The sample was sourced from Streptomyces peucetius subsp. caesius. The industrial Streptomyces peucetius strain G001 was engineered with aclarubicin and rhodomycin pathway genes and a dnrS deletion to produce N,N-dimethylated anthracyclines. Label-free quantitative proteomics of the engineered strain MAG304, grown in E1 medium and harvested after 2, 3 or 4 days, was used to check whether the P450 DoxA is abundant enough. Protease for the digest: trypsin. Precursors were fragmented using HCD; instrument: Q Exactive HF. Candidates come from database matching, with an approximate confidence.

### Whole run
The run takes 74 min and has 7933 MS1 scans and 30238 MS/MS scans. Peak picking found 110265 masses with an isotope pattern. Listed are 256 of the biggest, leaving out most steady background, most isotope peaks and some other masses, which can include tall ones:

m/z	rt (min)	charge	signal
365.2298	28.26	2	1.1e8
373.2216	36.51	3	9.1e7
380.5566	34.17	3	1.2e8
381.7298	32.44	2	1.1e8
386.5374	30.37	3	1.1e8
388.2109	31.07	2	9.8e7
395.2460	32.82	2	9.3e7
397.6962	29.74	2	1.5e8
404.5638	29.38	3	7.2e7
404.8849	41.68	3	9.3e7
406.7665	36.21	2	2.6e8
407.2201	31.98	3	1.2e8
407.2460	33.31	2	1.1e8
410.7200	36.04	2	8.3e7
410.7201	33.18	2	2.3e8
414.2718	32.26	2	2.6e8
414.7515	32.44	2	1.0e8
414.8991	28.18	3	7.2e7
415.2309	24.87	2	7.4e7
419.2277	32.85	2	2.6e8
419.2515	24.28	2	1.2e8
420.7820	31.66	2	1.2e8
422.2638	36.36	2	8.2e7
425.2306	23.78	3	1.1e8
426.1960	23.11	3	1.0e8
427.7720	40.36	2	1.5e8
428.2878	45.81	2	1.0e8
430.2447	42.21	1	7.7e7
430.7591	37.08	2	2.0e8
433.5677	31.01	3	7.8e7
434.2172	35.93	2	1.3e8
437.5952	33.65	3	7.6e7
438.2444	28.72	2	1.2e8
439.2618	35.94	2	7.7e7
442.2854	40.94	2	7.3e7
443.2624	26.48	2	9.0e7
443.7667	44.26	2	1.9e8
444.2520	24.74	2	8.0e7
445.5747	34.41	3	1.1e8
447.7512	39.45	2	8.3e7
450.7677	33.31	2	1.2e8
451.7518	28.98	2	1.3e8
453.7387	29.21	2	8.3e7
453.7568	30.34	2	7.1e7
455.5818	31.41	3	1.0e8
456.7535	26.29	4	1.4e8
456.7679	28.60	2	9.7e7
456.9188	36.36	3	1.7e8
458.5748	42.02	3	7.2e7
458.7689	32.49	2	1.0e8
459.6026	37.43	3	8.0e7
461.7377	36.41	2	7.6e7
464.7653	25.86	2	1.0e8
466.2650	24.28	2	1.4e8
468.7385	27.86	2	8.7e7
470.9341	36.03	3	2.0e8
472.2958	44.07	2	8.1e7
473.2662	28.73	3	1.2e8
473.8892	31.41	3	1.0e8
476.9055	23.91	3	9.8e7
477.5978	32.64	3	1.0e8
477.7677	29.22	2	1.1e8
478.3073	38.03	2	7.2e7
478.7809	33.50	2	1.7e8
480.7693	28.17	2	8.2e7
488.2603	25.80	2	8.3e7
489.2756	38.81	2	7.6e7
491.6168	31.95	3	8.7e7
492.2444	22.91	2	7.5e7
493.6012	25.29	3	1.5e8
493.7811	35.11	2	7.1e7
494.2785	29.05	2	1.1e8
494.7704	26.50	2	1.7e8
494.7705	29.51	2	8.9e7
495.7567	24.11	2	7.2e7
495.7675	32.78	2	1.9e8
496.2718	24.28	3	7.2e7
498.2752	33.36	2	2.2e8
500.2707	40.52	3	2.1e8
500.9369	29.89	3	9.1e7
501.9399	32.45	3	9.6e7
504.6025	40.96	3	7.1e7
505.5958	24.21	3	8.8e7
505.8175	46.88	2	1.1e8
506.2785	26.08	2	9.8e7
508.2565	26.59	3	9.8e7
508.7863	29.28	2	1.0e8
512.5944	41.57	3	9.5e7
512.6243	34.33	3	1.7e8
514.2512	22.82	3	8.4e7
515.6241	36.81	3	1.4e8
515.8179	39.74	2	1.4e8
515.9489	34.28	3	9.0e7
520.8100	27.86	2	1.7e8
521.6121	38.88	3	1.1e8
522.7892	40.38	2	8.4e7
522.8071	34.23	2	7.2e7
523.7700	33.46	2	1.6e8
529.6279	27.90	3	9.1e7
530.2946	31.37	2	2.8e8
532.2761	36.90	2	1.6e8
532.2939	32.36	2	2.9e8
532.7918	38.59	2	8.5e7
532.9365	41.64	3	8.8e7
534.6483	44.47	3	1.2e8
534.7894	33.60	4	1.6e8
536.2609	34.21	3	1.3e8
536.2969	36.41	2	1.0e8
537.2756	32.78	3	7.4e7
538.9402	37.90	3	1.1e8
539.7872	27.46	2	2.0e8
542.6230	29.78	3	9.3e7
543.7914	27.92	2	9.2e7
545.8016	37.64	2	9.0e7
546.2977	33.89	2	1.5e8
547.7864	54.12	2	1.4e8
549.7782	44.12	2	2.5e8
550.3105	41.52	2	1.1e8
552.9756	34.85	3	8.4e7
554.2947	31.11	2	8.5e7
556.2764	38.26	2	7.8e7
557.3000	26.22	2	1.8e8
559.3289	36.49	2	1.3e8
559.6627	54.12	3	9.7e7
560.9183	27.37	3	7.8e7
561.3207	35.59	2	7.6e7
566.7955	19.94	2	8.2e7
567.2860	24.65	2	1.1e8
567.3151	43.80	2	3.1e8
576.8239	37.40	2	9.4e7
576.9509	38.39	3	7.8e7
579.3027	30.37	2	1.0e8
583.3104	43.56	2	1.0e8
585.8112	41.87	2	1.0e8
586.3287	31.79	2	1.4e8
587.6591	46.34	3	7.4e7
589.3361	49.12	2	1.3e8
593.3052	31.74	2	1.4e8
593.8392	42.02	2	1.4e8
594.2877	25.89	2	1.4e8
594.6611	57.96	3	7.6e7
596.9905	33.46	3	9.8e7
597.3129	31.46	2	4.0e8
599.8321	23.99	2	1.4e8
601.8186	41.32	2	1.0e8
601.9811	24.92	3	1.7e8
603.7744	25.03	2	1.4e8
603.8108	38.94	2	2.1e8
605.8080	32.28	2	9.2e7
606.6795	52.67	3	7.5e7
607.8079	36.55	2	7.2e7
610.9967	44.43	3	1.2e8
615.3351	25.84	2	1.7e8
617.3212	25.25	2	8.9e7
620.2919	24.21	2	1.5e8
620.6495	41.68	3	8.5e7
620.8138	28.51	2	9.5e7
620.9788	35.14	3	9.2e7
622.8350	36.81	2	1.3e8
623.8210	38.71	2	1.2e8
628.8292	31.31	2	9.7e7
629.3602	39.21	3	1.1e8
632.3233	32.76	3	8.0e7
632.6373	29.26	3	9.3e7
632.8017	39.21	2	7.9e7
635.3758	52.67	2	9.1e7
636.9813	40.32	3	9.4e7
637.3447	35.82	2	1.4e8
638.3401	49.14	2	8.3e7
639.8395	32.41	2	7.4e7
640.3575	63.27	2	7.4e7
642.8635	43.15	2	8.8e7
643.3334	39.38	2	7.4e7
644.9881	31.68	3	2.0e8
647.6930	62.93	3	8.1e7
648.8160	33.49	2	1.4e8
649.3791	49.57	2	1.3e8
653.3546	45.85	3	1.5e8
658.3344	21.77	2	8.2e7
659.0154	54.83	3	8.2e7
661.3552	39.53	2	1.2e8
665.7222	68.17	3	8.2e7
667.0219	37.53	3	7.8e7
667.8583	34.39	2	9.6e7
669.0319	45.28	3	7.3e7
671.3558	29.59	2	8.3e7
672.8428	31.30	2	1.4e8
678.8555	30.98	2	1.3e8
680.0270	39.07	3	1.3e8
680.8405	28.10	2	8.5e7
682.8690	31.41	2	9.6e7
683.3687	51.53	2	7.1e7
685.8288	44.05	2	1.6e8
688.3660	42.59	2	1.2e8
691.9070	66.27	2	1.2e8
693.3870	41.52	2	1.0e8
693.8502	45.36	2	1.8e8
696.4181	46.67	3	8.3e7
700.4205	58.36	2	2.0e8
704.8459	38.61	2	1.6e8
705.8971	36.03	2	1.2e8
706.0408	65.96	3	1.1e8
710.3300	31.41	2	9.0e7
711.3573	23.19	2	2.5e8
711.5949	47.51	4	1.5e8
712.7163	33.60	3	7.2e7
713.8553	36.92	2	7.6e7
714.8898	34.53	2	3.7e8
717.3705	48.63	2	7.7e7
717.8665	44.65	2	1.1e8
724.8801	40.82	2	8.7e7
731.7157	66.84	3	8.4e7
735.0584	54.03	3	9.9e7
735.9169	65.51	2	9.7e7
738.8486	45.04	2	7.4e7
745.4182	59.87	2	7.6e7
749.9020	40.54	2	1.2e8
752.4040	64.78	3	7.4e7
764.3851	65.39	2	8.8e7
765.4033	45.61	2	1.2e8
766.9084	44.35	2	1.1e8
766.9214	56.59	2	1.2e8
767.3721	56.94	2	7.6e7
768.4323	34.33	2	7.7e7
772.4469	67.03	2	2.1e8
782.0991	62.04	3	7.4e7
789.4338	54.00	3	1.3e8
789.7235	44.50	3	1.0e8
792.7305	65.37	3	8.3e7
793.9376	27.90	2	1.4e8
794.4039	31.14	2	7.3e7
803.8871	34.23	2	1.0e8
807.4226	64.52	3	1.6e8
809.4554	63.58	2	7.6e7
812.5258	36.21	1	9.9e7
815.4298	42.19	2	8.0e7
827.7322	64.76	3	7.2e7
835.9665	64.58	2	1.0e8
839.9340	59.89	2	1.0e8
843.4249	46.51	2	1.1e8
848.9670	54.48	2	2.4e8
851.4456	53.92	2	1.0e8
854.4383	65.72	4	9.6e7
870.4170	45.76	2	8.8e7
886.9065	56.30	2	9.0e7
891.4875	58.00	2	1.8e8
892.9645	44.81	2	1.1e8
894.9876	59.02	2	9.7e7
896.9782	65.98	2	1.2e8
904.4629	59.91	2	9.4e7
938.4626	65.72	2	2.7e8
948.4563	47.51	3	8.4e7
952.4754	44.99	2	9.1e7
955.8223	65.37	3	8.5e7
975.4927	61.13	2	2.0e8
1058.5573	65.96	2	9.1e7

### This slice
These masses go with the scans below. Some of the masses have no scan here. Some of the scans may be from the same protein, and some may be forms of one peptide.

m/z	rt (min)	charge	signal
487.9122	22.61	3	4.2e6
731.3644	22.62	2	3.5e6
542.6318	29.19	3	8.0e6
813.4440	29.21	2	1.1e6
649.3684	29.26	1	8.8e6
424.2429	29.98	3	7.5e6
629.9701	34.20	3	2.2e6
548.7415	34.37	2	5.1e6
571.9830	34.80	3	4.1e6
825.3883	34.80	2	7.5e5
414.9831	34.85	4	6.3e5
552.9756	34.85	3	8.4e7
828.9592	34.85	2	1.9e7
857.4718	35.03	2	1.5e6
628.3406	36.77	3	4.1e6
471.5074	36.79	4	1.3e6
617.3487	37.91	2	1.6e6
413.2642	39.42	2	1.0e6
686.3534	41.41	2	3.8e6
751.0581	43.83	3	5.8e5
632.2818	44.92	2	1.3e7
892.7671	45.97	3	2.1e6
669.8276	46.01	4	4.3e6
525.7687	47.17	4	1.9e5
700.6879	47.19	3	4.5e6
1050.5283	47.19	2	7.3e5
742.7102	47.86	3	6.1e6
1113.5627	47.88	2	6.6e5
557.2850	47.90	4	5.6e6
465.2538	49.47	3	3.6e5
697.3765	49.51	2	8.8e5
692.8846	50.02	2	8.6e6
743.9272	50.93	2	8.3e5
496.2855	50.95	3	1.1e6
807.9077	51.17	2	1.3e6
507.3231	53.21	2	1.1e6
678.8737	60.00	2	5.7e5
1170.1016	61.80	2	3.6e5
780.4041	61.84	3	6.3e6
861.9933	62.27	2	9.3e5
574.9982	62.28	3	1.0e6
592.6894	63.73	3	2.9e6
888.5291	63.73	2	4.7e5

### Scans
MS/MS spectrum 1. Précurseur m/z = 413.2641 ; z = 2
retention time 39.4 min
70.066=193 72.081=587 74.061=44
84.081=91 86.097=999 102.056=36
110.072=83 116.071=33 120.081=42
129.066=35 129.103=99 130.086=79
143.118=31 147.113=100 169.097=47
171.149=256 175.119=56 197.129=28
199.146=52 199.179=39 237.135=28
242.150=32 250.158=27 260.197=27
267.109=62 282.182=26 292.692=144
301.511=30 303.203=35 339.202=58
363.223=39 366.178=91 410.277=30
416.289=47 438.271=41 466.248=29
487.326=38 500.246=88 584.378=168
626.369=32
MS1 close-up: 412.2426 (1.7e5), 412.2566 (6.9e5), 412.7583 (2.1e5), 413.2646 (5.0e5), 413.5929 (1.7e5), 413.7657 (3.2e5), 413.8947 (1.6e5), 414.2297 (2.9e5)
Match: AGLPALGVK
Est. probability: 99%
Interpreted peaks:
* 147.113 = y1 +K
* 303.203 = y3 +GV
* 416.289 = y4 +L
* 487.326 = y5 +A
* 584.378 = y6 +P
* 292.692 = y6(2+)
* 129.066 = b2 +AG
* 242.150 = b3 +L
* 339.202 = b4 +P
* 129.103 = y1-H2O
* 130.086 = y1-NH3
* 169.097 = int. PA
* 282.182 = int. LPA
* 438.271 = int. PALGV
* 70.066 = P immonium
* 72.081 = V immonium
* 84.081 = K-NH3 immonium
* 86.097 = L/I immonium

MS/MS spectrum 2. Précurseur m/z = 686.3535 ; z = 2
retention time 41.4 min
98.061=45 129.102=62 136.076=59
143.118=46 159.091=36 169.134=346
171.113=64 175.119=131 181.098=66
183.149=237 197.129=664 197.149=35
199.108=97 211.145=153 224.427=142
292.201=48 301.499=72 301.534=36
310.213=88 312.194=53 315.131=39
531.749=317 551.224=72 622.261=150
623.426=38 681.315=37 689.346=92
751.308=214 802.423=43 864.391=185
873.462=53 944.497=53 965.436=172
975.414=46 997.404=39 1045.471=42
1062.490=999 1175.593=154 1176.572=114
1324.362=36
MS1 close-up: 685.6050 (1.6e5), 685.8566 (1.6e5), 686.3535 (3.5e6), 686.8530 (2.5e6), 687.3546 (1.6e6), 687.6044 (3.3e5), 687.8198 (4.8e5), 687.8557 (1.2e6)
Match: VPLPTLEASC(+57.02)ER
Est. probability: 99%
Interpreted peaks:
* 175.119 = y1 +R
* 551.224 = y4 +SC(+57.02)E
* 622.261 = y5 +A
* 751.308 = y6 +E
* 864.391 = y7 +L
* 965.436 = y8 +T
* 1062.490 = y9 +P
* 531.749 = y9(2+)
* 197.129 = b2 +VP
* 310.213 = b3 +L
* 1045.471 = y9-NH3
* 292.201 = b3-H2O
* 169.134 = a2
* 171.113 = int. PT-CO
* 181.098 = int. PT-H2O
* 183.149 = int. PL-CO
* 199.108 = int. PT
* 211.145 = int. PL
* 312.194 = int. LPT

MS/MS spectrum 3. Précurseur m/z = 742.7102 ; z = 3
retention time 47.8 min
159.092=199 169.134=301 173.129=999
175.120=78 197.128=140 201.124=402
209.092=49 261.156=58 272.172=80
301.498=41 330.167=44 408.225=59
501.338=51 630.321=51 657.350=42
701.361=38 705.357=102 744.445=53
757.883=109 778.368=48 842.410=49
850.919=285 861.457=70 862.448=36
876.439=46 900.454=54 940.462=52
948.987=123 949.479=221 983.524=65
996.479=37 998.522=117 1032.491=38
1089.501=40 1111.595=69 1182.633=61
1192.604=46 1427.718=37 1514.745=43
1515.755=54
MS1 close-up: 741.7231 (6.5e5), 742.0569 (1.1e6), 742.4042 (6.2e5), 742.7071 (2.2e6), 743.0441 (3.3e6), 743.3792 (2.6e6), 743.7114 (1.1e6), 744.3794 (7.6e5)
Match: SLEPVWSNMALHRPAEFNK
Est. probability: 99%
Interpreted peaks:
* 261.156 = y2 +NK
* 408.225 = y3 +F
* 705.357 = y6 +PAE
* 861.457 = y7 +R
* 998.522 = y8 +H
* 1111.595 = y9 +L
* 1182.633 = y10 +A
* 657.350 = y11(2+) +M
* 1427.718 = y12 +N
* 1514.745 = y13 +S
* 757.883 = y13(2+)
* 850.919 = y14(2+) +W
* 900.454 = y15(2+) +V
* 948.987 = y16(2+) +P
* 201.124 = b2 +SL
* 330.167 = b3 +E
* 842.410 = y14-NH3(2+)
* 940.462 = y16-NH3(2+)
* 173.129 = a2
* 169.134 = int. PV-CO
* 197.128 = int. PV
* 159.092 = W immonium
* 1515.755 = y13 iso1

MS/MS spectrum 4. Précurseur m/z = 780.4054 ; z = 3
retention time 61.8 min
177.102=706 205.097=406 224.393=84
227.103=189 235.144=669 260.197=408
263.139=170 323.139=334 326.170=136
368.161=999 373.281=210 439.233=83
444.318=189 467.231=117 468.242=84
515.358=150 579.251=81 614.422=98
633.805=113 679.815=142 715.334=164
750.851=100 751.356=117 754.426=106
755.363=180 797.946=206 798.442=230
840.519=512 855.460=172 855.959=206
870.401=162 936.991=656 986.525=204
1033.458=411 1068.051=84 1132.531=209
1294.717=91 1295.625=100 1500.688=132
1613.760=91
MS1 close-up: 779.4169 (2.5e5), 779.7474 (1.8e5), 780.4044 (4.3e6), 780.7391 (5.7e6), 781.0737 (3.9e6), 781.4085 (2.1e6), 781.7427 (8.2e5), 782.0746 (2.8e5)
Match: GFYVYDSGRPELDPEVAALLK
Est. probability: 99%
Interpreted peaks:
* 260.197 = y2 +LK
* 373.281 = y3 +L
* 444.318 = y4 +A
* 515.358 = y5 +A
* 614.422 = y6 +V
* 840.519 = y8 +PE
* 1294.717 = y12
* 754.426 = y14(2+) +GR
* 797.946 = y15(2+) +S
* 855.460 = y16(2+) +D
* 936.991 = y17(2+) +Y
* 986.525 = y18(2+) +V
* 1068.051 = y19(2+) +Y
* 205.097 = b2 +GF
* 368.161 = b3 +Y
* 467.231 = b4 +V
* 177.102 = a2
* 439.233 = a4
* 227.103 = int. PE
* 235.144 = int. YV-CO
* 263.139 = int. YV
* 326.170 = int. LDP
* 468.242 = int. PEVAA
* 798.442 = y15(2+) iso1
* 855.959 = y16(2+) iso1

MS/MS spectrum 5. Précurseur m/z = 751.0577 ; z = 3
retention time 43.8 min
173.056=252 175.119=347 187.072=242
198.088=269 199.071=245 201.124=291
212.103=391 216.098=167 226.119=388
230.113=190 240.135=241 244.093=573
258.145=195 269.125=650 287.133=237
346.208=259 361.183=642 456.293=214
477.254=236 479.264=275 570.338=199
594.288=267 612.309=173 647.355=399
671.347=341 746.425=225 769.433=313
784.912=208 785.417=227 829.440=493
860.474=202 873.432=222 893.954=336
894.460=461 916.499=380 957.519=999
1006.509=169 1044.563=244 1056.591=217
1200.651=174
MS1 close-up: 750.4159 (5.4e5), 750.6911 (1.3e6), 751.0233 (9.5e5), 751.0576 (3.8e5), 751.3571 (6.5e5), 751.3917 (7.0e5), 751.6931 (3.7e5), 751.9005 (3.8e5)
Match: not identified

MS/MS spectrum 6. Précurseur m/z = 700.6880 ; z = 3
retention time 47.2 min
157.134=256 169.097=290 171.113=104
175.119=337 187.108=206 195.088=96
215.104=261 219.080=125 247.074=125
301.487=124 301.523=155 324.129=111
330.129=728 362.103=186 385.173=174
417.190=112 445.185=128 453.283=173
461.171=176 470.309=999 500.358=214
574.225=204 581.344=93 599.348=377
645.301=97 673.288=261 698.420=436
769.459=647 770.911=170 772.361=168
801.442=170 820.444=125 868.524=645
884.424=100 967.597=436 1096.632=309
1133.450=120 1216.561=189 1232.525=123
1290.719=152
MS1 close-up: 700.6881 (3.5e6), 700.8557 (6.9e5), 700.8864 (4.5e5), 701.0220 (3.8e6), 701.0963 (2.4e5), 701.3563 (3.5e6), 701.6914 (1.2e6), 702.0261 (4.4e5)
Match: VDDMVSYGHEVVAVEPVVR
Est. probability: 99%
Interpreted peaks:
* 175.119 = y1 +R
* 470.309 = y4 +PVV
* 599.348 = y5 +E
* 698.420 = y6 +V
* 769.459 = y7 +A
* 868.524 = y8 +V
* 967.597 = y9 +V
* 1096.632 = y10 +E
* 1290.719 = y12 +GH
* 770.911 = y14(2+) +SY
* 820.444 = y15(2+) +V
* 215.104 = b2 +VD
* 330.129 = b3 +D
* 461.171 = b4 +M
* 1133.450 = b10
* 1232.525 = b11 +V
* 453.283 = y4-NH3
* 581.344 = y5-H2O
* 187.108 = a2
* 171.113 = int. VA
* 195.088 = int. GH
* 219.080 = int. DM-CO
* 247.074 = int. DM
* 324.129 = int. GHE
* 362.103 = int. DDM
* 445.185 = int. SYGH

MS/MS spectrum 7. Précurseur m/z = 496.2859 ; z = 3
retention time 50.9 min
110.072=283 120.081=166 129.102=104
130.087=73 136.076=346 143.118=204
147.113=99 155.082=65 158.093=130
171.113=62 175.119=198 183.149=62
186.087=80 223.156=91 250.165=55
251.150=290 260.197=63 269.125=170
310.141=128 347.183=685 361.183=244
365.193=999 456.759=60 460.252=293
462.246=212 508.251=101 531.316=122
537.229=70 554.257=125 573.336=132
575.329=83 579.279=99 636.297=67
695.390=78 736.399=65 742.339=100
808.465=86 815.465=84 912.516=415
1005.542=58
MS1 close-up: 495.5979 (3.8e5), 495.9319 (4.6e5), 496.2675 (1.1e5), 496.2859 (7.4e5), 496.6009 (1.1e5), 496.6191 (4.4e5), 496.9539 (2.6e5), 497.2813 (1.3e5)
Match: HLNPLPGNLGDVLK
Est. probability: 99%
Interpreted peaks:
* 147.113 = y1 +K
* 260.197 = y2 +L
* 531.316 = y5 +GDV
* 815.465 = y8 +GNL
* 912.516 = y9 +P
* 456.759 = y9(2+)
* 251.150 = b2 +HL
* 365.193 = b3 +N
* 462.246 = b4 +P
* 575.329 = b5 +L
* 129.102 = y1-H2O
* 130.087 = y1-NH3
* 347.183 = b3-H2O
* 223.156 = a2
* 143.118 = int. LG-CO
* 155.082 = int. PG
* 171.113 = int. LG
* 269.125 = int. PGN
* 554.257 = int. PGNLGD
* 110.072 = H immonium

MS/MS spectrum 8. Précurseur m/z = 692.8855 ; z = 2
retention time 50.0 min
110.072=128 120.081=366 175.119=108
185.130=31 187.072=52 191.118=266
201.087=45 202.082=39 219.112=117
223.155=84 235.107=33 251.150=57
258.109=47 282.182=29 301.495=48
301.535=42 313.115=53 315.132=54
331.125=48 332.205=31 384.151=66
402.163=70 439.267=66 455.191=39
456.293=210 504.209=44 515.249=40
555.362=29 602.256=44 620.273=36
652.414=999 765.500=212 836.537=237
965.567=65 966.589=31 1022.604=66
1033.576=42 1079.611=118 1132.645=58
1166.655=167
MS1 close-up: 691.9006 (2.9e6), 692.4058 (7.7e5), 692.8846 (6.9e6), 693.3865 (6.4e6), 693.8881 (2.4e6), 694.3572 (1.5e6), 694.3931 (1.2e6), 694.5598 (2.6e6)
Match: no reliable match

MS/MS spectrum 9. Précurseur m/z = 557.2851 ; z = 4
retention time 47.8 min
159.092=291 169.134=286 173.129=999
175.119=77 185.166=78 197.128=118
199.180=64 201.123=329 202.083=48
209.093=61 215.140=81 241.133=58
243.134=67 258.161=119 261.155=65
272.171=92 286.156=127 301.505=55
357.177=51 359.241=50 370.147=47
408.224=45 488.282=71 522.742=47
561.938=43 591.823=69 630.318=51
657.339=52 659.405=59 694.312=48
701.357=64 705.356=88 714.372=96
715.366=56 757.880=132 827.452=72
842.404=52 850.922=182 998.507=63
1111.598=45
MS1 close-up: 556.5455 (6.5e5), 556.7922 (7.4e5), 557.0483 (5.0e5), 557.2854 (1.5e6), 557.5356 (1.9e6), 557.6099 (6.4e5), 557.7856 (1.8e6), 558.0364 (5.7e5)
Same neutral mass as scan 3, at another charge and at about the same time. The peaks in common include that scan's b2, y2, y3, y6, y9, y11(2+), y13(2+) and y14(2+).
Match: SLEPVWSNMALHRPAEFNK
Est. probability: 99%
Interpreted peaks:
* 261.155 = y2 +NK
* 408.224 = y3 +F
* 705.356 = y6 +PAE
* 1111.598 = y9 +LHR
* 591.823 = y10(2+) +A
* 657.339 = y11(2+) +M
* 757.880 = y13(2+) +SN
* 850.922 = y14(2+) +W
* 201.123 = b2 +SL
* 842.404 = y14-NH3(2+)
* 173.129 = a2
* 169.134 = int. PV-CO
* 197.128 = int. PV
* 202.083 = int. SN
* 215.140 = int. LE-CO
* 243.134 = int. LE
* 258.161 = int. VW-CO
* 286.156 = int. VW
* 159.092 = W immonium

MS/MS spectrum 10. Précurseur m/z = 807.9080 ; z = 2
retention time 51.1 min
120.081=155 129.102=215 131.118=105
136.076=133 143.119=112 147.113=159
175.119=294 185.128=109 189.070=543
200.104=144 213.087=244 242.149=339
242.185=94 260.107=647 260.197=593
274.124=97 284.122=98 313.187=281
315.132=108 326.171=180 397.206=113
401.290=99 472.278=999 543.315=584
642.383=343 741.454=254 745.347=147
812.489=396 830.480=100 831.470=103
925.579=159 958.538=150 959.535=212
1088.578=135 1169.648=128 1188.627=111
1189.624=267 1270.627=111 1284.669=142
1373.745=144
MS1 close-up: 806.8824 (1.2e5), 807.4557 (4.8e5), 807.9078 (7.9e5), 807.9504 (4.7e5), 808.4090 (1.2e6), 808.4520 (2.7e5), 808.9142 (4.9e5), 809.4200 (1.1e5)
Match: MGAADDELAVVAPDLK
Est. probability: 99%
Interpreted peaks:
* 147.113 = y1 +K
* 260.197 = y2 +L
* 472.278 = y4 +PD
* 543.315 = y5 +A
* 642.383 = y6 +V
* 741.454 = y7 +V
* 812.489 = y8 +A
* 925.579 = y9 +L
* 1169.648 = y11 +DE
* 1284.669 = y12 +D
* 189.070 = b2 +MG
* 260.107 = b3 +A
* 129.102 = y1-H2O
* 242.185 = y2-H2O
* 185.128 = int. LA
* 200.104 = int. GAA
* 213.087 = int. PD
* 315.132 = int. GAAD
* 326.171 = int. PDL
* 397.206 = int. APDL

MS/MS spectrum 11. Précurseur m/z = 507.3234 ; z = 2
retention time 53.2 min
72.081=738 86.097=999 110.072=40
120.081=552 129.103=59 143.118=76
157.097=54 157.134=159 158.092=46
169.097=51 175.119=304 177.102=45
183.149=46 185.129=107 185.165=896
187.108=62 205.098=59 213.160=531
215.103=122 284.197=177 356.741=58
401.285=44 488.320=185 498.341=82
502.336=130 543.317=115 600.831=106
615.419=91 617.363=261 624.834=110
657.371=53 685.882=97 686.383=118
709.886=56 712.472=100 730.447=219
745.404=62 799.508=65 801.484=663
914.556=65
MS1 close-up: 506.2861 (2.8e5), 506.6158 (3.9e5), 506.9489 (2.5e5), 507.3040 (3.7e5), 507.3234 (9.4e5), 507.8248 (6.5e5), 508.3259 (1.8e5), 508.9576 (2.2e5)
Match: VLALETLVR
Est. probability: 99%
Interpreted peaks:
* 175.119 = y1 +R
* 488.320 = y4 +TLV
* 617.363 = y5 +E
* 730.447 = y6 +L
* 801.484 = y7 +A
* 213.160 = b2 +VL
* 284.197 = b3 +A
* 158.092 = y1-NH3
* 185.165 = a2
* 157.134 = int. LA-CO
* 185.129 = int. LA
* 72.081 = V immonium
* 86.097 = L/I immonium

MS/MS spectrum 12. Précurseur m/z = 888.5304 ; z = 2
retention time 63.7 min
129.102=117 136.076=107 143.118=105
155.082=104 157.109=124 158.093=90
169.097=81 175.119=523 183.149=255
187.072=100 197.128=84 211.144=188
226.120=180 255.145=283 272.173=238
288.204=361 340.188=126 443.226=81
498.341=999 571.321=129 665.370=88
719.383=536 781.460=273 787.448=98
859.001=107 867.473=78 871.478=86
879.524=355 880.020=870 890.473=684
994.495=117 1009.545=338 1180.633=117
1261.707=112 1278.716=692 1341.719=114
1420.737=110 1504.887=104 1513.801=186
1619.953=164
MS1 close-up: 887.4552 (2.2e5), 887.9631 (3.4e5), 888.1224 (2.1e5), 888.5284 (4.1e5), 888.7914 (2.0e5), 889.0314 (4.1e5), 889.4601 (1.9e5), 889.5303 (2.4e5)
Match: RPLSIGLLGNAADLLPR
Est. probability: 90%
Interpreted peaks:
* 175.119 = y1 +R
* 272.173 = y2 +P
* 498.341 = y4 +LL
* 1619.953 = y16
* 1278.716 = b13
* 1504.887 = b15 +LL
* 157.109 = y1-H2O
* 158.093 = y1-NH3
* 255.145 = y2-NH3
* 879.524 = precursor-H2O(2+)
* 880.020 = precursor-NH3(2+)
* 183.149 = int. PL-CO
* 187.072 = int. AD
* 211.144 = int. PL

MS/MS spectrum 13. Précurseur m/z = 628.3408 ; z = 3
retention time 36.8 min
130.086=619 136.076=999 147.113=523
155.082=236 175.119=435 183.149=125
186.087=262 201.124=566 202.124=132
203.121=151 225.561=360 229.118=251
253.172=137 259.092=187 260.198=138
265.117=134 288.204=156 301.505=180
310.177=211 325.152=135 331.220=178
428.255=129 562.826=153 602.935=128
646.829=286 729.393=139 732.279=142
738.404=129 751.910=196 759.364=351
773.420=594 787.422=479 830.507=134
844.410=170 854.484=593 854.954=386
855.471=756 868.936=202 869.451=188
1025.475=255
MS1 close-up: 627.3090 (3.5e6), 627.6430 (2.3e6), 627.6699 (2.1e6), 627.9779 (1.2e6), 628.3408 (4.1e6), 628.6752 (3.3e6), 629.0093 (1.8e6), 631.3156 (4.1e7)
Match: RIGTSEDTYIRPLAYK
Est. probability: 90%
Interpreted peaks:
* 147.113 = y1 +K
* 310.177 = y2 +Y
* 562.826 = y9(2+)
* 428.255 = b4
* 759.364 = b7 +SED
* 646.829 = b11(2+)
* 751.910 = b13(2+) +PL
* 787.422 = b14(2+) +A
* 130.086 = y1-NH3
* 854.954 = y15-H2O(2+)
* 136.076 = Y immonium

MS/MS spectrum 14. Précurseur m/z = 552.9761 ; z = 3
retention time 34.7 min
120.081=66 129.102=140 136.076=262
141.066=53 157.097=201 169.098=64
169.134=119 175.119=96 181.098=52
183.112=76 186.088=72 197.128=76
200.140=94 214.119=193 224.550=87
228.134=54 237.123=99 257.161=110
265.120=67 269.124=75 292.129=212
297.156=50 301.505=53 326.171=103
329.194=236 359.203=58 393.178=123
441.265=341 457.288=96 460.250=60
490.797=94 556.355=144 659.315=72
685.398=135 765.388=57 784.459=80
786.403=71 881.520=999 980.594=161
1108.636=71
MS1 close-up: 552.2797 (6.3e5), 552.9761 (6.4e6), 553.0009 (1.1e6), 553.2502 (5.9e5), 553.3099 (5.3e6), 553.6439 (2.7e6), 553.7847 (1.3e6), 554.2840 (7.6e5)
Match: VGGATYQVPVEVKPGR
Est. probability: 99%
Interpreted peaks:
* 175.119 = y1 +R
* 329.194 = y3 +PG
* 457.288 = y4 +K
* 556.355 = y5 +V
* 685.398 = y6 +E
* 784.459 = y7 +V
* 881.520 = y8 +P
* 441.265 = y8(2+)
* 980.594 = y9 +V
* 490.797 = y9(2+)
* 1108.636 = y10 +Q
* 157.097 = b2 +VG
* 214.119 = b3 +G
* 659.315 = b7-H2O
* 129.102 = a2
* 169.134 = int. VP-CO
* 186.088 = int. GGA
* 197.128 = int. VP
* 200.140 = int. QV-CO
* 228.134 = int. QV
* 237.123 = int. TY-CO
* 265.120 = int. TY
* 292.129 = int. YQ
* 326.171 = int. PVE
* 393.178 = int. TYQ
* 136.076 = Y immonium

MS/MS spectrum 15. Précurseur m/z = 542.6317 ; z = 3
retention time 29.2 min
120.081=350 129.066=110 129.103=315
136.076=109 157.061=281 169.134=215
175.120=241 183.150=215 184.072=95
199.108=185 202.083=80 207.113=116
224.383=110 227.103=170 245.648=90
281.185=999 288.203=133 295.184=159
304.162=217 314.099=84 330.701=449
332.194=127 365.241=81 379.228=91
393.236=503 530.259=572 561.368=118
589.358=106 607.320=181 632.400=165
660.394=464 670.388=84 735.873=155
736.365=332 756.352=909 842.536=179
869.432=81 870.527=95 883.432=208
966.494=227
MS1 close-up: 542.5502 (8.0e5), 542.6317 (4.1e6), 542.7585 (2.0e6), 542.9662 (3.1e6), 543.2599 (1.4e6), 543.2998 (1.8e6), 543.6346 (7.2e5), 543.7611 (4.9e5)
Match: RVHPVAPLPEPEER
Est. probability: 99%
Interpreted peaks:
* 175.120 = y1 +R
* 304.162 = y2 +E
* 530.259 = y4 +PE
* 756.352 = y6 +PE
* 869.432 = y7 +L
* 966.494 = y8 +P
* 393.236 = b3 +RVH
* 245.648 = b4(2+) +P
* 589.358 = b5 +V
* 295.184 = b5(2+)
* 660.394 = b6 +A
* 330.701 = b6(2+)
* 379.228 = b7(2+) +P
* 870.527 = b8 +L
* 120.081 = b2-NH3(2+)
* 365.241 = a3
* 632.400 = a6
* 842.536 = a8
* 199.108 = int. PE-CO
* 227.103 = int. PE

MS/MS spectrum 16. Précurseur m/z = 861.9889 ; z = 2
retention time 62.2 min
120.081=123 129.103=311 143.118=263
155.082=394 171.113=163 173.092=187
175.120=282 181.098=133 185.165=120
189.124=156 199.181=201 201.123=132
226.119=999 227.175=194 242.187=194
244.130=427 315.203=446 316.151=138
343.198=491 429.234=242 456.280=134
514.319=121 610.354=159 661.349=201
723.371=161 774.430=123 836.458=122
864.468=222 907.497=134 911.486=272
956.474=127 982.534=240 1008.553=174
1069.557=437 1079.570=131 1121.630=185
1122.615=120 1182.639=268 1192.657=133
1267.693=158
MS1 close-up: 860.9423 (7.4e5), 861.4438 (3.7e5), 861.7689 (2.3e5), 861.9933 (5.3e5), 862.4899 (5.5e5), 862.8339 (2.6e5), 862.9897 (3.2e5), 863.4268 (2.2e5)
Match: ATAVLTAIKHDLSAAAGL
Est. probability: 90%
Interpreted peaks:
* 189.124 = y2 +GL
* 982.534 = y10
* 1267.693 = y13 +TAI
* 173.092 = b2 +AT
* 244.130 = b3 +A
* 343.198 = b4 +V
* 456.280 = b5 +L
* 1121.630 = b11
* 171.113 = y2-H2O
* 155.082 = b2-H2O
* 226.119 = b3-H2O
* 610.354 = b7-H2O
* 315.203 = a4
* 316.151 = int. DLS

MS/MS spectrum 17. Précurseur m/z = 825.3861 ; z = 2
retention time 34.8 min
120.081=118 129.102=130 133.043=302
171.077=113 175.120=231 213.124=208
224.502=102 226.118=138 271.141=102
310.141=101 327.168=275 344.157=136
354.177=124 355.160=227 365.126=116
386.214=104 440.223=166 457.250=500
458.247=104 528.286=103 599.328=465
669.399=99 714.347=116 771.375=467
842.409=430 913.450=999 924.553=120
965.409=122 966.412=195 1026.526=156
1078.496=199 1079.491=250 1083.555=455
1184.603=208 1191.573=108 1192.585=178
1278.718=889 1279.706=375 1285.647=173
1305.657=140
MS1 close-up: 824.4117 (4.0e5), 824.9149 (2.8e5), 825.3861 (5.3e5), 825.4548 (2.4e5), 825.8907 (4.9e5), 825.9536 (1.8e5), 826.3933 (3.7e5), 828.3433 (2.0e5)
Match: GFC(+57.02)TTGIAAGDAAPGGAR
Est. probability: 90%
Interpreted peaks:
* 175.120 = y1 +R
* 457.250 = y5
* 528.286 = y6 +A
* 599.328 = y7 +A
* 714.347 = y8 +D
* 771.375 = y9 +G
* 842.409 = y10 +A
* 913.450 = y11 +A
* 1026.526 = y12 +I
* 1083.555 = y13 +G
* 1184.603 = y14 +T
* 1285.647 = y15 +T
* 365.126 = b3 +GFC(+57.02)
* 440.223 = y5-NH3
* 226.118 = int. APG
* 355.160 = int. DAAP
* 120.081 = F immonium
* 133.043 = C(cam) immonium
Looks chimeric with: NTQLLLQQESGTC(+57.02)R [z=2] - b3 344.157, y8 965.409, y9 1078.496, y10 1191.573

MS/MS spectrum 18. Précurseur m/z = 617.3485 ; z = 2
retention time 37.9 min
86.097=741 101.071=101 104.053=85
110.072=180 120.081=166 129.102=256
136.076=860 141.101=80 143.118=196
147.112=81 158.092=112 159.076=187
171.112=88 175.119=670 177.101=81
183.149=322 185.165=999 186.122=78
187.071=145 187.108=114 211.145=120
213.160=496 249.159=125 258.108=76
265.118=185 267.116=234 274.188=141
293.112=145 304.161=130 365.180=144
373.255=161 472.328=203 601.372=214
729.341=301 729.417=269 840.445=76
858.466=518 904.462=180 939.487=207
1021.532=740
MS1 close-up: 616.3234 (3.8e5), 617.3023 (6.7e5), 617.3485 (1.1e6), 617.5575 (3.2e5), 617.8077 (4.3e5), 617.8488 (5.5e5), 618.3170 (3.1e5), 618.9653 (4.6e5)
Match: VLYEQEVVVR
Est. probability: 99%
Interpreted peaks:
* 175.119 = y1 +R
* 274.188 = y2 +V
* 373.255 = y3 +V
* 472.328 = y4 +V
* 601.372 = y5 +E
* 729.417 = y6 +Q
* 858.466 = y7 +E
* 1021.532 = y8 +Y
* 213.160 = b2 +VL
* 158.092 = y1-NH3
* 840.445 = y7-H2O
* 185.165 = a2
* 258.108 = int. EQ
* 265.118 = int. YE-CO
* 293.112 = int. YE
* 86.097 = L/I immonium
* 101.071 = Q immonium
* 136.076 = Y immonium

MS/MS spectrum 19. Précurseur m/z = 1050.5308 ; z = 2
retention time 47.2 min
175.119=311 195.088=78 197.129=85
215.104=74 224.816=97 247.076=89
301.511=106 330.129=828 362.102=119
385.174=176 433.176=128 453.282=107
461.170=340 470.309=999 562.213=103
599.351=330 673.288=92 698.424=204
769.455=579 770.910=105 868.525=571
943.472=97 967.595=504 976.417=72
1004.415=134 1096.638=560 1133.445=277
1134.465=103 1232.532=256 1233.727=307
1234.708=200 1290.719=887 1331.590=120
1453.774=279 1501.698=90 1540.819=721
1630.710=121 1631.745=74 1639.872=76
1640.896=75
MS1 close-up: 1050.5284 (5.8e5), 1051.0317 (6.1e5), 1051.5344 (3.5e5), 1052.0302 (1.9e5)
The same neutral mass as scan 6, at another charge and at about the same time. Recurring here: that scan's y5, y6, y7, y8, y9, y10, y12 and y14(2+).
Match: VDDMVSYGHEVVAVEPVVR
Est. probability: 99%
Interpreted peaks:
* 175.119 = y1 +R
* 470.309 = y4 +PVV
* 599.351 = y5 +E
* 698.424 = y6 +V
* 769.455 = y7 +A
* 868.525 = y8 +V
* 967.595 = y9 +V
* 1096.638 = y10 +E
* 1290.719 = y12 +GH
* 1453.774 = y13 +Y
* 1540.819 = y14 +S
* 770.910 = y14(2+)
* 1639.872 = y15 +V
* 943.472 = y17(2+) +DM
* 215.104 = b2 +VD
* 330.129 = b3 +D
* 461.170 = b4 +M
* 1004.415 = b9
* 1133.445 = b10 +E
* 1232.532 = b11 +V
* 1331.590 = b12 +V
* 1501.698 = b14 +AV
* 453.282 = y4-NH3
* 433.176 = a4
* 976.417 = a9
* 195.088 = int. GH
* 197.129 = int. PV
* 247.076 = int. DM
* 362.102 = int. DDM

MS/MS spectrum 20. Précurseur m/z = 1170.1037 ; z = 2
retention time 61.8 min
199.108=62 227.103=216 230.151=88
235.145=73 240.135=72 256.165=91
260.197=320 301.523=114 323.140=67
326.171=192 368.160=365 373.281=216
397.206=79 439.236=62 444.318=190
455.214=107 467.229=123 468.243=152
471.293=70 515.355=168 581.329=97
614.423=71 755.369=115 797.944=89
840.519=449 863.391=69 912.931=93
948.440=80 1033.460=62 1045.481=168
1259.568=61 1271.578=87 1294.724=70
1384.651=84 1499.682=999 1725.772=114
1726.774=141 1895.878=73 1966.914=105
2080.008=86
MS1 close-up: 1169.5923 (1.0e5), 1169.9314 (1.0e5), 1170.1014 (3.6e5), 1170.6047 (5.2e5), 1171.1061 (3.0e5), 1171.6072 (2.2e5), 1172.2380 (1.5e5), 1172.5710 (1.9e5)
The same neutral mass as scan 4, at another charge and at about the same time. Shared peaks include that scan's y2, y3, y4, y5, y6, y8, y12 and y15(2+).
Match: GFYVYDSGRPELDPEVAALLK
Est. probability: 99%
Interpreted peaks:
* 260.197 = y2 +LK
* 373.281 = y3 +L
* 444.318 = y4 +A
* 515.355 = y5 +A
* 614.423 = y6 +V
* 840.519 = y8 +PE
* 1294.724 = y12
* 797.944 = y15(2+) +SGR
* 368.160 = b3 +GFY
* 467.229 = b4 +V
* 1045.481 = b9
* 1271.578 = b11 +PE
* 1384.651 = b12 +L
* 1499.682 = b13 +D
* 1725.772 = b15 +PE
* 863.391 = b15(2+)
* 912.931 = b16(2+) +V
* 1895.878 = b17 +A
* 948.440 = b17(2+)
* 1966.914 = b18 +A
* 2080.008 = b19 +L
* 439.236 = a4
* 199.108 = int. PE-CO
* 227.103 = int. PE
* 256.165 = int. AAL
* 326.171 = int. LDP
* 397.206 = int. PEVA
* 455.214 = int. PELD
* 468.243 = int. PEVAA
* 581.329 = int. PEVAAL
* 1726.774 = b15 iso1

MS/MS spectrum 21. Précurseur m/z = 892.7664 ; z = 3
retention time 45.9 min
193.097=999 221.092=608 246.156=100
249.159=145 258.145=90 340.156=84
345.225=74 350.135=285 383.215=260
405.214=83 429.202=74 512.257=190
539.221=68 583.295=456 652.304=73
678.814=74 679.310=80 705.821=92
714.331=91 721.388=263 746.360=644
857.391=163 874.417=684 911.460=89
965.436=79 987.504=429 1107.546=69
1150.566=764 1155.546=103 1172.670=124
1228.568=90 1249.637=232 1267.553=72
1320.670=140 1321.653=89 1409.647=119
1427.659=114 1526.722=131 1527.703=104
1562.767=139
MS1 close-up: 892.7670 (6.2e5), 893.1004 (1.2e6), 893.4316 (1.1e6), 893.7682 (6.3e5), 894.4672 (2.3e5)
Match: GYELDTQGHLNQAVYLQYAEHAR
Est. probability: 99%
Interpreted peaks:
* 246.156 = y2 +AR
* 383.215 = y3 +H
* 512.257 = y4 +E
* 583.295 = y5 +A
* 746.360 = y6 +Y
* 874.417 = y7 +Q
* 987.504 = y8 +L
* 1150.566 = y9 +Y
* 1249.637 = y10 +V
* 1320.670 = y11 +A
* 1562.767 = y13 +NQ
* 1107.546 = y19(2+)
* 221.092 = b2 +GY
* 350.135 = b3 +E
* 1228.568 = b11
* 678.814 = b12(2+) +Q
* 1427.659 = b13 +A
* 714.331 = b13(2+)
* 1526.722 = b14 +V
* 857.391 = y7-NH3
* 429.202 = y7-NH3(2+)
* 1409.647 = b13-H2O
* 705.821 = b13-NH3(2+)
* 193.097 = a2
* 405.214 = int. YLQ
* 679.310 = b12(2+) iso1

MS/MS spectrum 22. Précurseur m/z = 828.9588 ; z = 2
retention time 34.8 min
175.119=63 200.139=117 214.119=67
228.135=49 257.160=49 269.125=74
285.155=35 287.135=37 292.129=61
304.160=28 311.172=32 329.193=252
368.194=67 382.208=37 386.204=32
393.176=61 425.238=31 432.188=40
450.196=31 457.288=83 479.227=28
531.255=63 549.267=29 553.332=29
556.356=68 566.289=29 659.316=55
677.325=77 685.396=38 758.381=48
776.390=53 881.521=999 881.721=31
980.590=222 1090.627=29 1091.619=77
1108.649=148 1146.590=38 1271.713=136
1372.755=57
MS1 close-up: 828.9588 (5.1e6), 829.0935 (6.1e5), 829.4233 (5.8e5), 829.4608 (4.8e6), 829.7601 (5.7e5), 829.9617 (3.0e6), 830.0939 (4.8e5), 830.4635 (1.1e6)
The same neutral mass as scan 14, at another charge and at about the same time. Recurring here: scan 14's y1, y3, y4, y5, y6, y8, y9 and y10.
Match: VGGATYQVPVEVKPGR
Est. probability: 99%
Interpreted peaks:
* 175.119 = y1 +R
* 329.193 = y3 +PG
* 457.288 = y4 +K
* 556.356 = y5 +V
* 685.396 = y6 +E
* 881.521 = y8 +PV
* 980.590 = y9 +V
* 1108.649 = y10 +Q
* 1271.713 = y11 +Y
* 1372.755 = y12 +T
* 214.119 = b3 +VGG
* 285.155 = b4 +A
* 386.204 = b5 +T
* 549.267 = b6 +Y
* 677.325 = b7 +Q
* 776.390 = b8 +V
* 1090.627 = y10-H2O
* 1091.619 = y10-NH3
* 368.194 = b5-H2O
* 531.255 = b6-H2O
* 659.316 = b7-H2O
* 758.381 = b8-H2O
* 257.160 = a4
* 200.139 = int. QV-CO
* 228.135 = int. QV
* 287.135 = int. GGAT
* 292.129 = int. YQ
* 393.176 = int. TYQ
* 425.238 = int. VPVE
* 553.332 = int. PVEVK

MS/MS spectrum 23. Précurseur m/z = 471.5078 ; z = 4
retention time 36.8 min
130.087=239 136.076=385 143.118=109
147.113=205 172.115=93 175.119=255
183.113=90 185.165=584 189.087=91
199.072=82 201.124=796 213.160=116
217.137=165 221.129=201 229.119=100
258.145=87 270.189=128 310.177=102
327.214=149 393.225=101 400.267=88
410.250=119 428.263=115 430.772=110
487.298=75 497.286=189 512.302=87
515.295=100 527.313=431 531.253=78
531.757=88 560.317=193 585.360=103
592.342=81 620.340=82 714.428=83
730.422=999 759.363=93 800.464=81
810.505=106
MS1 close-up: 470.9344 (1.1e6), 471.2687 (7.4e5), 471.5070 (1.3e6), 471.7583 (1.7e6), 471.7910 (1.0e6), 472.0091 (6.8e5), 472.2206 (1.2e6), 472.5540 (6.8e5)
The same neutral mass as scan 13, at another charge and at about the same time. Shared peaks include that scan's b4, b7, y1 and y2.
Match: RIGTSEDTYIRPLAYK
Est. probability: 99%
Interpreted peaks:
* 147.113 = y1 +K
* 310.177 = y2 +Y
* 430.772 = y7(2+)
* 512.302 = y8(2+) +Y
* 620.340 = y10(2+) +DT
* 327.214 = b3 +RIG
* 428.263 = b4 +T
* 515.295 = b5 +S
* 759.363 = b7 +ED
* 130.087 = y1-NH3
* 730.422 = y6-NH3
* 410.250 = b4-H2O
* 497.286 = b5-H2O
* 400.267 = a4
* 487.298 = a5
* 189.087 = int. TS
* 136.076 = Y immonium

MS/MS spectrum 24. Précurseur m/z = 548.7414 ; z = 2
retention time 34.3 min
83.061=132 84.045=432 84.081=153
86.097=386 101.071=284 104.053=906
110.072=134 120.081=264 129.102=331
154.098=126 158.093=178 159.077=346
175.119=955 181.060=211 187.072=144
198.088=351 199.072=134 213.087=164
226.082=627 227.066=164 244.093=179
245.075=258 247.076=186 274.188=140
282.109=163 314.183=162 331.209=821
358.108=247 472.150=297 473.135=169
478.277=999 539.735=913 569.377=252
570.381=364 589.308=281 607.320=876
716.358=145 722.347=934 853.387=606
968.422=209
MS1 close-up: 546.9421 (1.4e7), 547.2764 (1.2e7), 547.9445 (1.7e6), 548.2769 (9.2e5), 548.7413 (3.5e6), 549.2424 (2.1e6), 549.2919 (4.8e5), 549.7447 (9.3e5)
Match: QDMDEFGVR
Est. probability: 99%
Interpreted peaks:
* 175.119 = y1 +R
* 274.188 = y2 +V
* 331.209 = y3 +G
* 478.277 = y4 +F
* 607.320 = y5 +E
* 722.347 = y6 +D
* 853.387 = y7 +M
* 968.422 = y8 +D
* 244.093 = b2 +QD
* 158.093 = y1-NH3
* 314.183 = y3-NH3
* 589.308 = y5-H2O
* 226.082 = b2-H2O
* 227.066 = b2-NH3
* 358.108 = b3-NH3
* 472.150 = b4-H2O
* 473.135 = b4-NH3
* 101.071 = a1
* 539.735 = precursor-H2O(2+)
* 245.075 = int. DE
* 247.076 = int. DM
* 84.045 = E-H2O immonium
* 104.053 = M immonium
* 120.081 = F immonium

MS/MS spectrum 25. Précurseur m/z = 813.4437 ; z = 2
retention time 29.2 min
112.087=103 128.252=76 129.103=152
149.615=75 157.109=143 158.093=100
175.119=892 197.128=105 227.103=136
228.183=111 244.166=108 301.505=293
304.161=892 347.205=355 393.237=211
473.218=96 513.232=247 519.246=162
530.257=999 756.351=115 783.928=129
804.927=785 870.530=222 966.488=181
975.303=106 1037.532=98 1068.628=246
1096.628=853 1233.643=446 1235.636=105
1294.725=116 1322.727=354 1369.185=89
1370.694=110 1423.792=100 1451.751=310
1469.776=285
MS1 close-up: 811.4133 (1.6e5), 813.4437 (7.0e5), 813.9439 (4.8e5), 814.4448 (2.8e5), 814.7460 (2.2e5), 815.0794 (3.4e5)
The same neutral mass as scan 15, at another charge and at about the same time. Recurring here: that scan's b3, b8, y1, y2, y4, y6 and y8.
Match: RVHPVAPLPEPEER
Est. probability: 99%
Interpreted peaks:
* 175.119 = y1 +R
* 304.161 = y2 +E
* 530.257 = y4 +PE
* 756.351 = y6 +PE
* 966.488 = y8 +PL
* 1037.532 = y9 +A
* 1233.643 = y11 +PV
* 1370.694 = y12 +H
* 1469.776 = y13 +V
* 393.237 = b3 +RVH
* 870.530 = b8
* 1096.628 = b10 +PE
* 1322.727 = b12 +PE
* 1451.751 = b13 +E
* 157.109 = y1-H2O
* 158.093 = y1-NH3
* 513.232 = y4-NH3
* 228.183 = a2
* 1068.628 = a10
* 1294.725 = a12
* 804.927 = precursor-NH3(2+)
* 197.128 = int. PV
* 227.103 = int. PE
* 112.087 = R-NH3 immonium

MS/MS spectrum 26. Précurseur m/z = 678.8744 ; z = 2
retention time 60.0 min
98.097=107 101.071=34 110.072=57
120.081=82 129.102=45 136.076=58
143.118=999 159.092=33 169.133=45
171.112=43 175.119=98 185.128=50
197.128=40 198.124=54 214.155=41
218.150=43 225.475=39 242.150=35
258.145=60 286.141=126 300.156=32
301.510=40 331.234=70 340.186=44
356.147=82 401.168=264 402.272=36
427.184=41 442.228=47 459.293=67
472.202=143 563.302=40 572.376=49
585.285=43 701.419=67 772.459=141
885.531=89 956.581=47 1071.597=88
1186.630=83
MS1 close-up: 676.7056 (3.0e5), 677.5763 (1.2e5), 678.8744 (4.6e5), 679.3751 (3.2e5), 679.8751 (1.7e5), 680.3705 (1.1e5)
Match: VEDGAAIWRIAR
Est. probability: 40%
Interpreted peaks:
* 175.119 = y1 +R
* 701.419 = y5
* 885.531 = y7 +AI
* 956.581 = y8 +A
* 401.168 = b4
* 472.202 = b5 +A
* 159.092 = W immonium

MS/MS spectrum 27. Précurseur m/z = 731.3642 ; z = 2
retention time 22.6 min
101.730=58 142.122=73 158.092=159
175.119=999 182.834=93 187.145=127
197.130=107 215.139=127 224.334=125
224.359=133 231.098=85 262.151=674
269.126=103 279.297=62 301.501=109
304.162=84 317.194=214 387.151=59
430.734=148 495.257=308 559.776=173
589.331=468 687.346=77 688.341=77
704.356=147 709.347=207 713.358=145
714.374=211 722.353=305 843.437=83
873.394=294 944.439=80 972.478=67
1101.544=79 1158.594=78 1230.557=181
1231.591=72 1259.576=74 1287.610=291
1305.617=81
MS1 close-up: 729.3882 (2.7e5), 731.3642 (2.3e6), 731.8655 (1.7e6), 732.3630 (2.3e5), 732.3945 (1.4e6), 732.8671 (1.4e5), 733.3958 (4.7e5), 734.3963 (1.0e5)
Match: ITEEERDATLER
Est. probability: 99%
Interpreted peaks:
* 175.119 = y1 +R
* 304.162 = y2 +E
* 589.331 = y5 +ATL
* 704.356 = y6 +D
* 430.734 = y7(2+) +R
* 495.257 = y8(2+) +E
* 559.776 = y9(2+) +E
* 215.139 = b2 +IT
* 873.394 = b7
* 944.439 = b8 +A
* 1287.610 = b11 +TLE
* 158.092 = y1-NH3
* 843.437 = y7-NH3
* 972.478 = y8-NH3
* 1230.557 = y10-NH3
* 197.130 = b2-H2O
* 187.145 = a2
* 722.353 = precursor-H2O(2+)
* 231.098 = int. TE

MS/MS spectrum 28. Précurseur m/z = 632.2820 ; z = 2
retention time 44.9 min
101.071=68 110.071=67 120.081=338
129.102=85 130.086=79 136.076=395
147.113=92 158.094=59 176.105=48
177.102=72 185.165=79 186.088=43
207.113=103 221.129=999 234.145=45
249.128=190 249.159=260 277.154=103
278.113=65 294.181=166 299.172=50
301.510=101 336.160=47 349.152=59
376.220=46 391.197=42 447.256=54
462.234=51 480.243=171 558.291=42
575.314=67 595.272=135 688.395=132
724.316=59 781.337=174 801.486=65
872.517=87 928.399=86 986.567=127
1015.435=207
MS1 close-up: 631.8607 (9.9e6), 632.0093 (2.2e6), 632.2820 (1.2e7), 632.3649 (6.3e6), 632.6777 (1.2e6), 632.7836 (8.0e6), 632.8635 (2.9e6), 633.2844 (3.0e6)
Match: TFSFGEN(+0.98)GEFK
Est. probability: 99%
Interpreted peaks:
* 147.113 = y1 +K
* 294.181 = y2 +F
* 480.243 = y4 +GE
* 595.272 = y5 +N(+0.98)
* 724.316 = y6 +E
* 781.337 = y7 +G
* 928.399 = y8 +F
* 1015.435 = y9 +S
* 249.128 = b2 +TF
* 336.160 = b3 +S
* 129.102 = y1-H2O
* 130.086 = y1-NH3
* 277.154 = y2-NH3
* 462.234 = y4-H2O
* 221.129 = a2
* 120.081 = F immonium

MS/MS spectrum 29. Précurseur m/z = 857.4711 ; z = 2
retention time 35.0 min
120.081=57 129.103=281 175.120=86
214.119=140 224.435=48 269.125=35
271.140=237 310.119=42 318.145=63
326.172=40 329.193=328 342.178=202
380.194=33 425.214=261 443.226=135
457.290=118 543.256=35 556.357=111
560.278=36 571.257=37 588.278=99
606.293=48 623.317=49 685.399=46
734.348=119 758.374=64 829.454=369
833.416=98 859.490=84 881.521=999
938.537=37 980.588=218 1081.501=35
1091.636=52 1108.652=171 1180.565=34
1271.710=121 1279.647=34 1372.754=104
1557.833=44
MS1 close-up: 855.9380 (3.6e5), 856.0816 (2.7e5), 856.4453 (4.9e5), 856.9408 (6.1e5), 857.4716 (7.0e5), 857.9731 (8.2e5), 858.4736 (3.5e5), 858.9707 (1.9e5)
Relative to scan 14, this peptide measures about 57.02 Da heavier. The peaks in common include that scan's y1, y3, y4, y5, y6, y8, y9 and y10. Shifted by that mass: that scan's b2 to 214.119, b3 to 271.140.
Match: (+57.02)-VGGATYQVPVEVKPGR
Est. probability: 90%
Interpreted peaks:
* 175.120 = y1 +R
* 329.193 = y3 +PG
* 457.290 = y4 +K
* 556.357 = y5 +V
* 685.399 = y6 +E
* 881.521 = y8 +PV
* 980.588 = y9 +V
* 1108.652 = y10 +Q
* 1271.710 = y11 +Y
* 1372.754 = y12 +T
* 1557.833 = y15 +GGA
* 214.119 = b2 +(+57.02)-VG
* 271.140 = b3 +G
* 342.178 = b4 +A
* 443.226 = b5 +T
* 606.293 = b6 +Y
* 734.348 = b7 +Q
* 833.416 = b8 +V
* 425.214 = b5-H2O
* 588.278 = b6-H2O
* 129.103 = a1
* 326.172 = int. PVE

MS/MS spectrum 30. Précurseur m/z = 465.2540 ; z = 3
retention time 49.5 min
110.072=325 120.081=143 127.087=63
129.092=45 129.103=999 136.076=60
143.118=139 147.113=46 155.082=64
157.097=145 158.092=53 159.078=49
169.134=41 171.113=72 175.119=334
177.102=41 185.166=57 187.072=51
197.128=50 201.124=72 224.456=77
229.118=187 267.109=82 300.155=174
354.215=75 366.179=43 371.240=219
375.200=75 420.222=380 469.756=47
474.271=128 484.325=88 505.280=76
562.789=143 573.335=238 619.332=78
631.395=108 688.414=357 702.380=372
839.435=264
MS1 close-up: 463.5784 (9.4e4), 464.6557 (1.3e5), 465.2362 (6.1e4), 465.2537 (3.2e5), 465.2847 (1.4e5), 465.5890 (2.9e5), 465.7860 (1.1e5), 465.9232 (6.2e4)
Match: GVLDAVHEVVAER
Est. probability: 99%
Interpreted peaks:
* 175.119 = y1 +R
* 375.200 = y3 +AE
* 474.271 = y4 +V
* 573.335 = y5 +V
* 702.380 = y6 +E
* 839.435 = y7 +H
* 420.222 = y7(2+)
* 469.756 = y8(2+) +V
* 505.280 = y9(2+) +A
* 562.789 = y10(2+) +D
* 619.332 = y11(2+) +L
* 157.097 = b2 +GV
* 158.092 = y1-NH3
* 129.103 = a2
* 143.118 = int. AV-CO
* 159.078 = int. DA-CO
* 171.113 = int. AV
* 187.072 = int. DA
* 201.124 = int. LD-CO
* 229.118 = int. LD
* 267.109 = int. HE
* 300.155 = int. LDA
* 366.179 = int. VHE
* 110.072 = H immonium
Looks chimeric with: AGIGFIPVR [z=2] - y3 371.240, y4 484.325, y5 631.395, y6 688.414

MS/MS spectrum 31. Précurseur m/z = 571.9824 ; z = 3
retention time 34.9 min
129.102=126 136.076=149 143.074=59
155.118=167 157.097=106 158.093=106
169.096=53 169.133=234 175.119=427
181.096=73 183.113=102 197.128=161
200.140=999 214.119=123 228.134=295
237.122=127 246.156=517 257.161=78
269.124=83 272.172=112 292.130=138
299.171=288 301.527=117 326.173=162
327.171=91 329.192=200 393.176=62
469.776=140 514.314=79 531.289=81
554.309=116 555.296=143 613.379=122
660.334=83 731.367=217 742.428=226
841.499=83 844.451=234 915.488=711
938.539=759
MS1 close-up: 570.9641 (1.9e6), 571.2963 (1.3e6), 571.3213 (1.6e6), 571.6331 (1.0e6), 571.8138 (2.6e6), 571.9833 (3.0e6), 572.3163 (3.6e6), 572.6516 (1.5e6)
Relative to scan 14, the neutral mass is about 57.02 Da heavier. Shared peaks include that scan's b2, b3, y1 and y3. Moved by the same mass, divided by the ion's charge: scan 14's y4 to 514.314, y5 to 613.379, y6 to 742.428, y8 to 938.539, y8(2+) to 469.776.
Match: VGGATYQVPVEVK(+57.02)PGR
Est. probability: 90%
Interpreted peaks:
* 175.119 = y1 +R
* 329.192 = y3 +PG
* 514.314 = y4 +K(+57.02)
* 613.379 = y5 +V
* 742.428 = y6 +E
* 841.499 = y7 +V
* 938.539 = y8 +P
* 469.776 = y8(2+)
* 157.097 = b2 +VG
* 214.119 = b3 +G
* 158.093 = y1-NH3
* 129.102 = a2
* 326.173 = int. PVE
* 393.176 = int. TYQ
* 136.076 = Y immonium

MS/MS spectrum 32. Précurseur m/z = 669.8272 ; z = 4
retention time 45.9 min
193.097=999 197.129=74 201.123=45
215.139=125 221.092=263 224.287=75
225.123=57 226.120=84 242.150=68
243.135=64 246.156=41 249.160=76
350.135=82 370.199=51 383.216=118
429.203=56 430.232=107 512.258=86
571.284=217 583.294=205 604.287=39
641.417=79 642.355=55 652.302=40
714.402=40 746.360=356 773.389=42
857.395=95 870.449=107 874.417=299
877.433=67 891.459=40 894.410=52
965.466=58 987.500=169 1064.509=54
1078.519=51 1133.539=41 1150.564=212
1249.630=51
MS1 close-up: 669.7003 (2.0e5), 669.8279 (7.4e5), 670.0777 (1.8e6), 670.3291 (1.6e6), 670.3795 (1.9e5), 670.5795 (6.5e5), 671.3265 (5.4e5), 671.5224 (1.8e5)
Same neutral mass as scan 21, at another charge and at about the same time. Shared peaks include that scan's y3, y4, y5, y6, y7, y8, y9 and y10.
Match: GYELDTQGHLNQAVYLQYAEHAR
Est. probability: 99%
Interpreted peaks:
* 246.156 = y2 +AR
* 383.216 = y3 +H
* 512.258 = y4 +E
* 583.294 = y5 +A
* 746.360 = y6 +Y
* 874.417 = y7 +Q
* 987.500 = y8 +L
* 1150.564 = y9 +Y
* 1249.630 = y10 +V
* 221.092 = b2 +GY
* 350.135 = b3 +E
* 857.395 = y7-NH3
* 429.203 = y7-NH3(2+)
* 1133.539 = y9-NH3
* 193.097 = a2
* 215.139 = int. EL-CO
* 225.123 = int. EL-H2O
* 242.150 = int. LQ
* 243.135 = int. EL

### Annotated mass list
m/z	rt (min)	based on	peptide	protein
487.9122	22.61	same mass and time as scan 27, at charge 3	ITEEERDATLER	-
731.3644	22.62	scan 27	ITEEERDATLER	-
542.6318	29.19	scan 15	RVHPVAPLPEPEER	-
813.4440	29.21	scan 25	RVHPVAPLPEPEER	-
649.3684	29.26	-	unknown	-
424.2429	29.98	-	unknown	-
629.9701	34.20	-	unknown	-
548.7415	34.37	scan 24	QDMDEFGVR	-
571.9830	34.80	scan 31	VGGATYQVPVEVK(+57.02)PGR	-
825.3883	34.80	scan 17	GFC(+57.02)TTGIAAGDAAPGGAR	-
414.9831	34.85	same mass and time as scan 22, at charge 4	VGGATYQVPVEVKPGR	-
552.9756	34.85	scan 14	VGGATYQVPVEVKPGR	-
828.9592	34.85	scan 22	VGGATYQVPVEVKPGR	-
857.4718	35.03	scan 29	(+57.02)-VGGATYQVPVEVKPGR	-
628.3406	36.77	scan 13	RIGTSEDTYIRPLAYK	-
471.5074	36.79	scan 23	RIGTSEDTYIRPLAYK	-
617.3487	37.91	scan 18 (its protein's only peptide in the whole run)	VLYEQEVVVR	SRPBCC family protein (A0ABY6I2C1) (rests on one peptide)
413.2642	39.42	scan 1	AGLPALGVK	-
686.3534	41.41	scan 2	VPLPTLEASC(+57.02)ER	-
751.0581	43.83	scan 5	unknown	-
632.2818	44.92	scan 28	TFSFGEN(+0.98)GEFK	-
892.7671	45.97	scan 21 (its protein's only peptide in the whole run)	GYELDTQGHLNQAVYLQYAEHAR	Acyl-CoA thioesterase (A0ABY6I751) (rests on one peptide)
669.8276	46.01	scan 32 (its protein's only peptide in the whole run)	GYELDTQGHLNQAVYLQYAEHAR	Acyl-CoA thioesterase (A0ABY6I751) (rests on one peptide)
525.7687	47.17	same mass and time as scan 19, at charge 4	VDDMVSYGHEVVAVEPVVR	-
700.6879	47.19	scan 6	VDDMVSYGHEVVAVEPVVR	-
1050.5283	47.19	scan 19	VDDMVSYGHEVVAVEPVVR	-
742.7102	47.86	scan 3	SLEPVWSNMALHRPAEFNK	-
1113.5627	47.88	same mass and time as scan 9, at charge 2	SLEPVWSNMALHRPAEFNK	-
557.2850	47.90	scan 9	SLEPVWSNMALHRPAEFNK	-
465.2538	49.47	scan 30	GVLDAVHEVVAER	-
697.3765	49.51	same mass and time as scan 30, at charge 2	GVLDAVHEVVAER	-
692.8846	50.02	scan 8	unknown	-
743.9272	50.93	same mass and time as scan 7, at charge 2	HLNPLPGNLGDVLK	-
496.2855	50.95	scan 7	HLNPLPGNLGDVLK	-
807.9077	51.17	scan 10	MGAADDELAVVAPDLK	-
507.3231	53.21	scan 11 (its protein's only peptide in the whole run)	VLALETLVR	DUF1444 domain-containing protein (A0ABY6IDV1) (rests on one peptide)
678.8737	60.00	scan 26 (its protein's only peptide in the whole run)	VEDGAAIWRIAR (only a guess)	ectA, if the peptide is right (rests on one peptide)
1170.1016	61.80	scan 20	GFYVYDSGRPELDPEVAALLK	-
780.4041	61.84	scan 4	GFYVYDSGRPELDPEVAALLK	-
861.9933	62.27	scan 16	ATAVLTAIKHDLSAAAGL	-
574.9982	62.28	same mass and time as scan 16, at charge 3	ATAVLTAIKHDLSAAAGL	-
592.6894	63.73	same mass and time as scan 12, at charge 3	RPLSIGLLGNAADLLPR	-
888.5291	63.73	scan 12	RPLSIGLLGNAADLLPR	-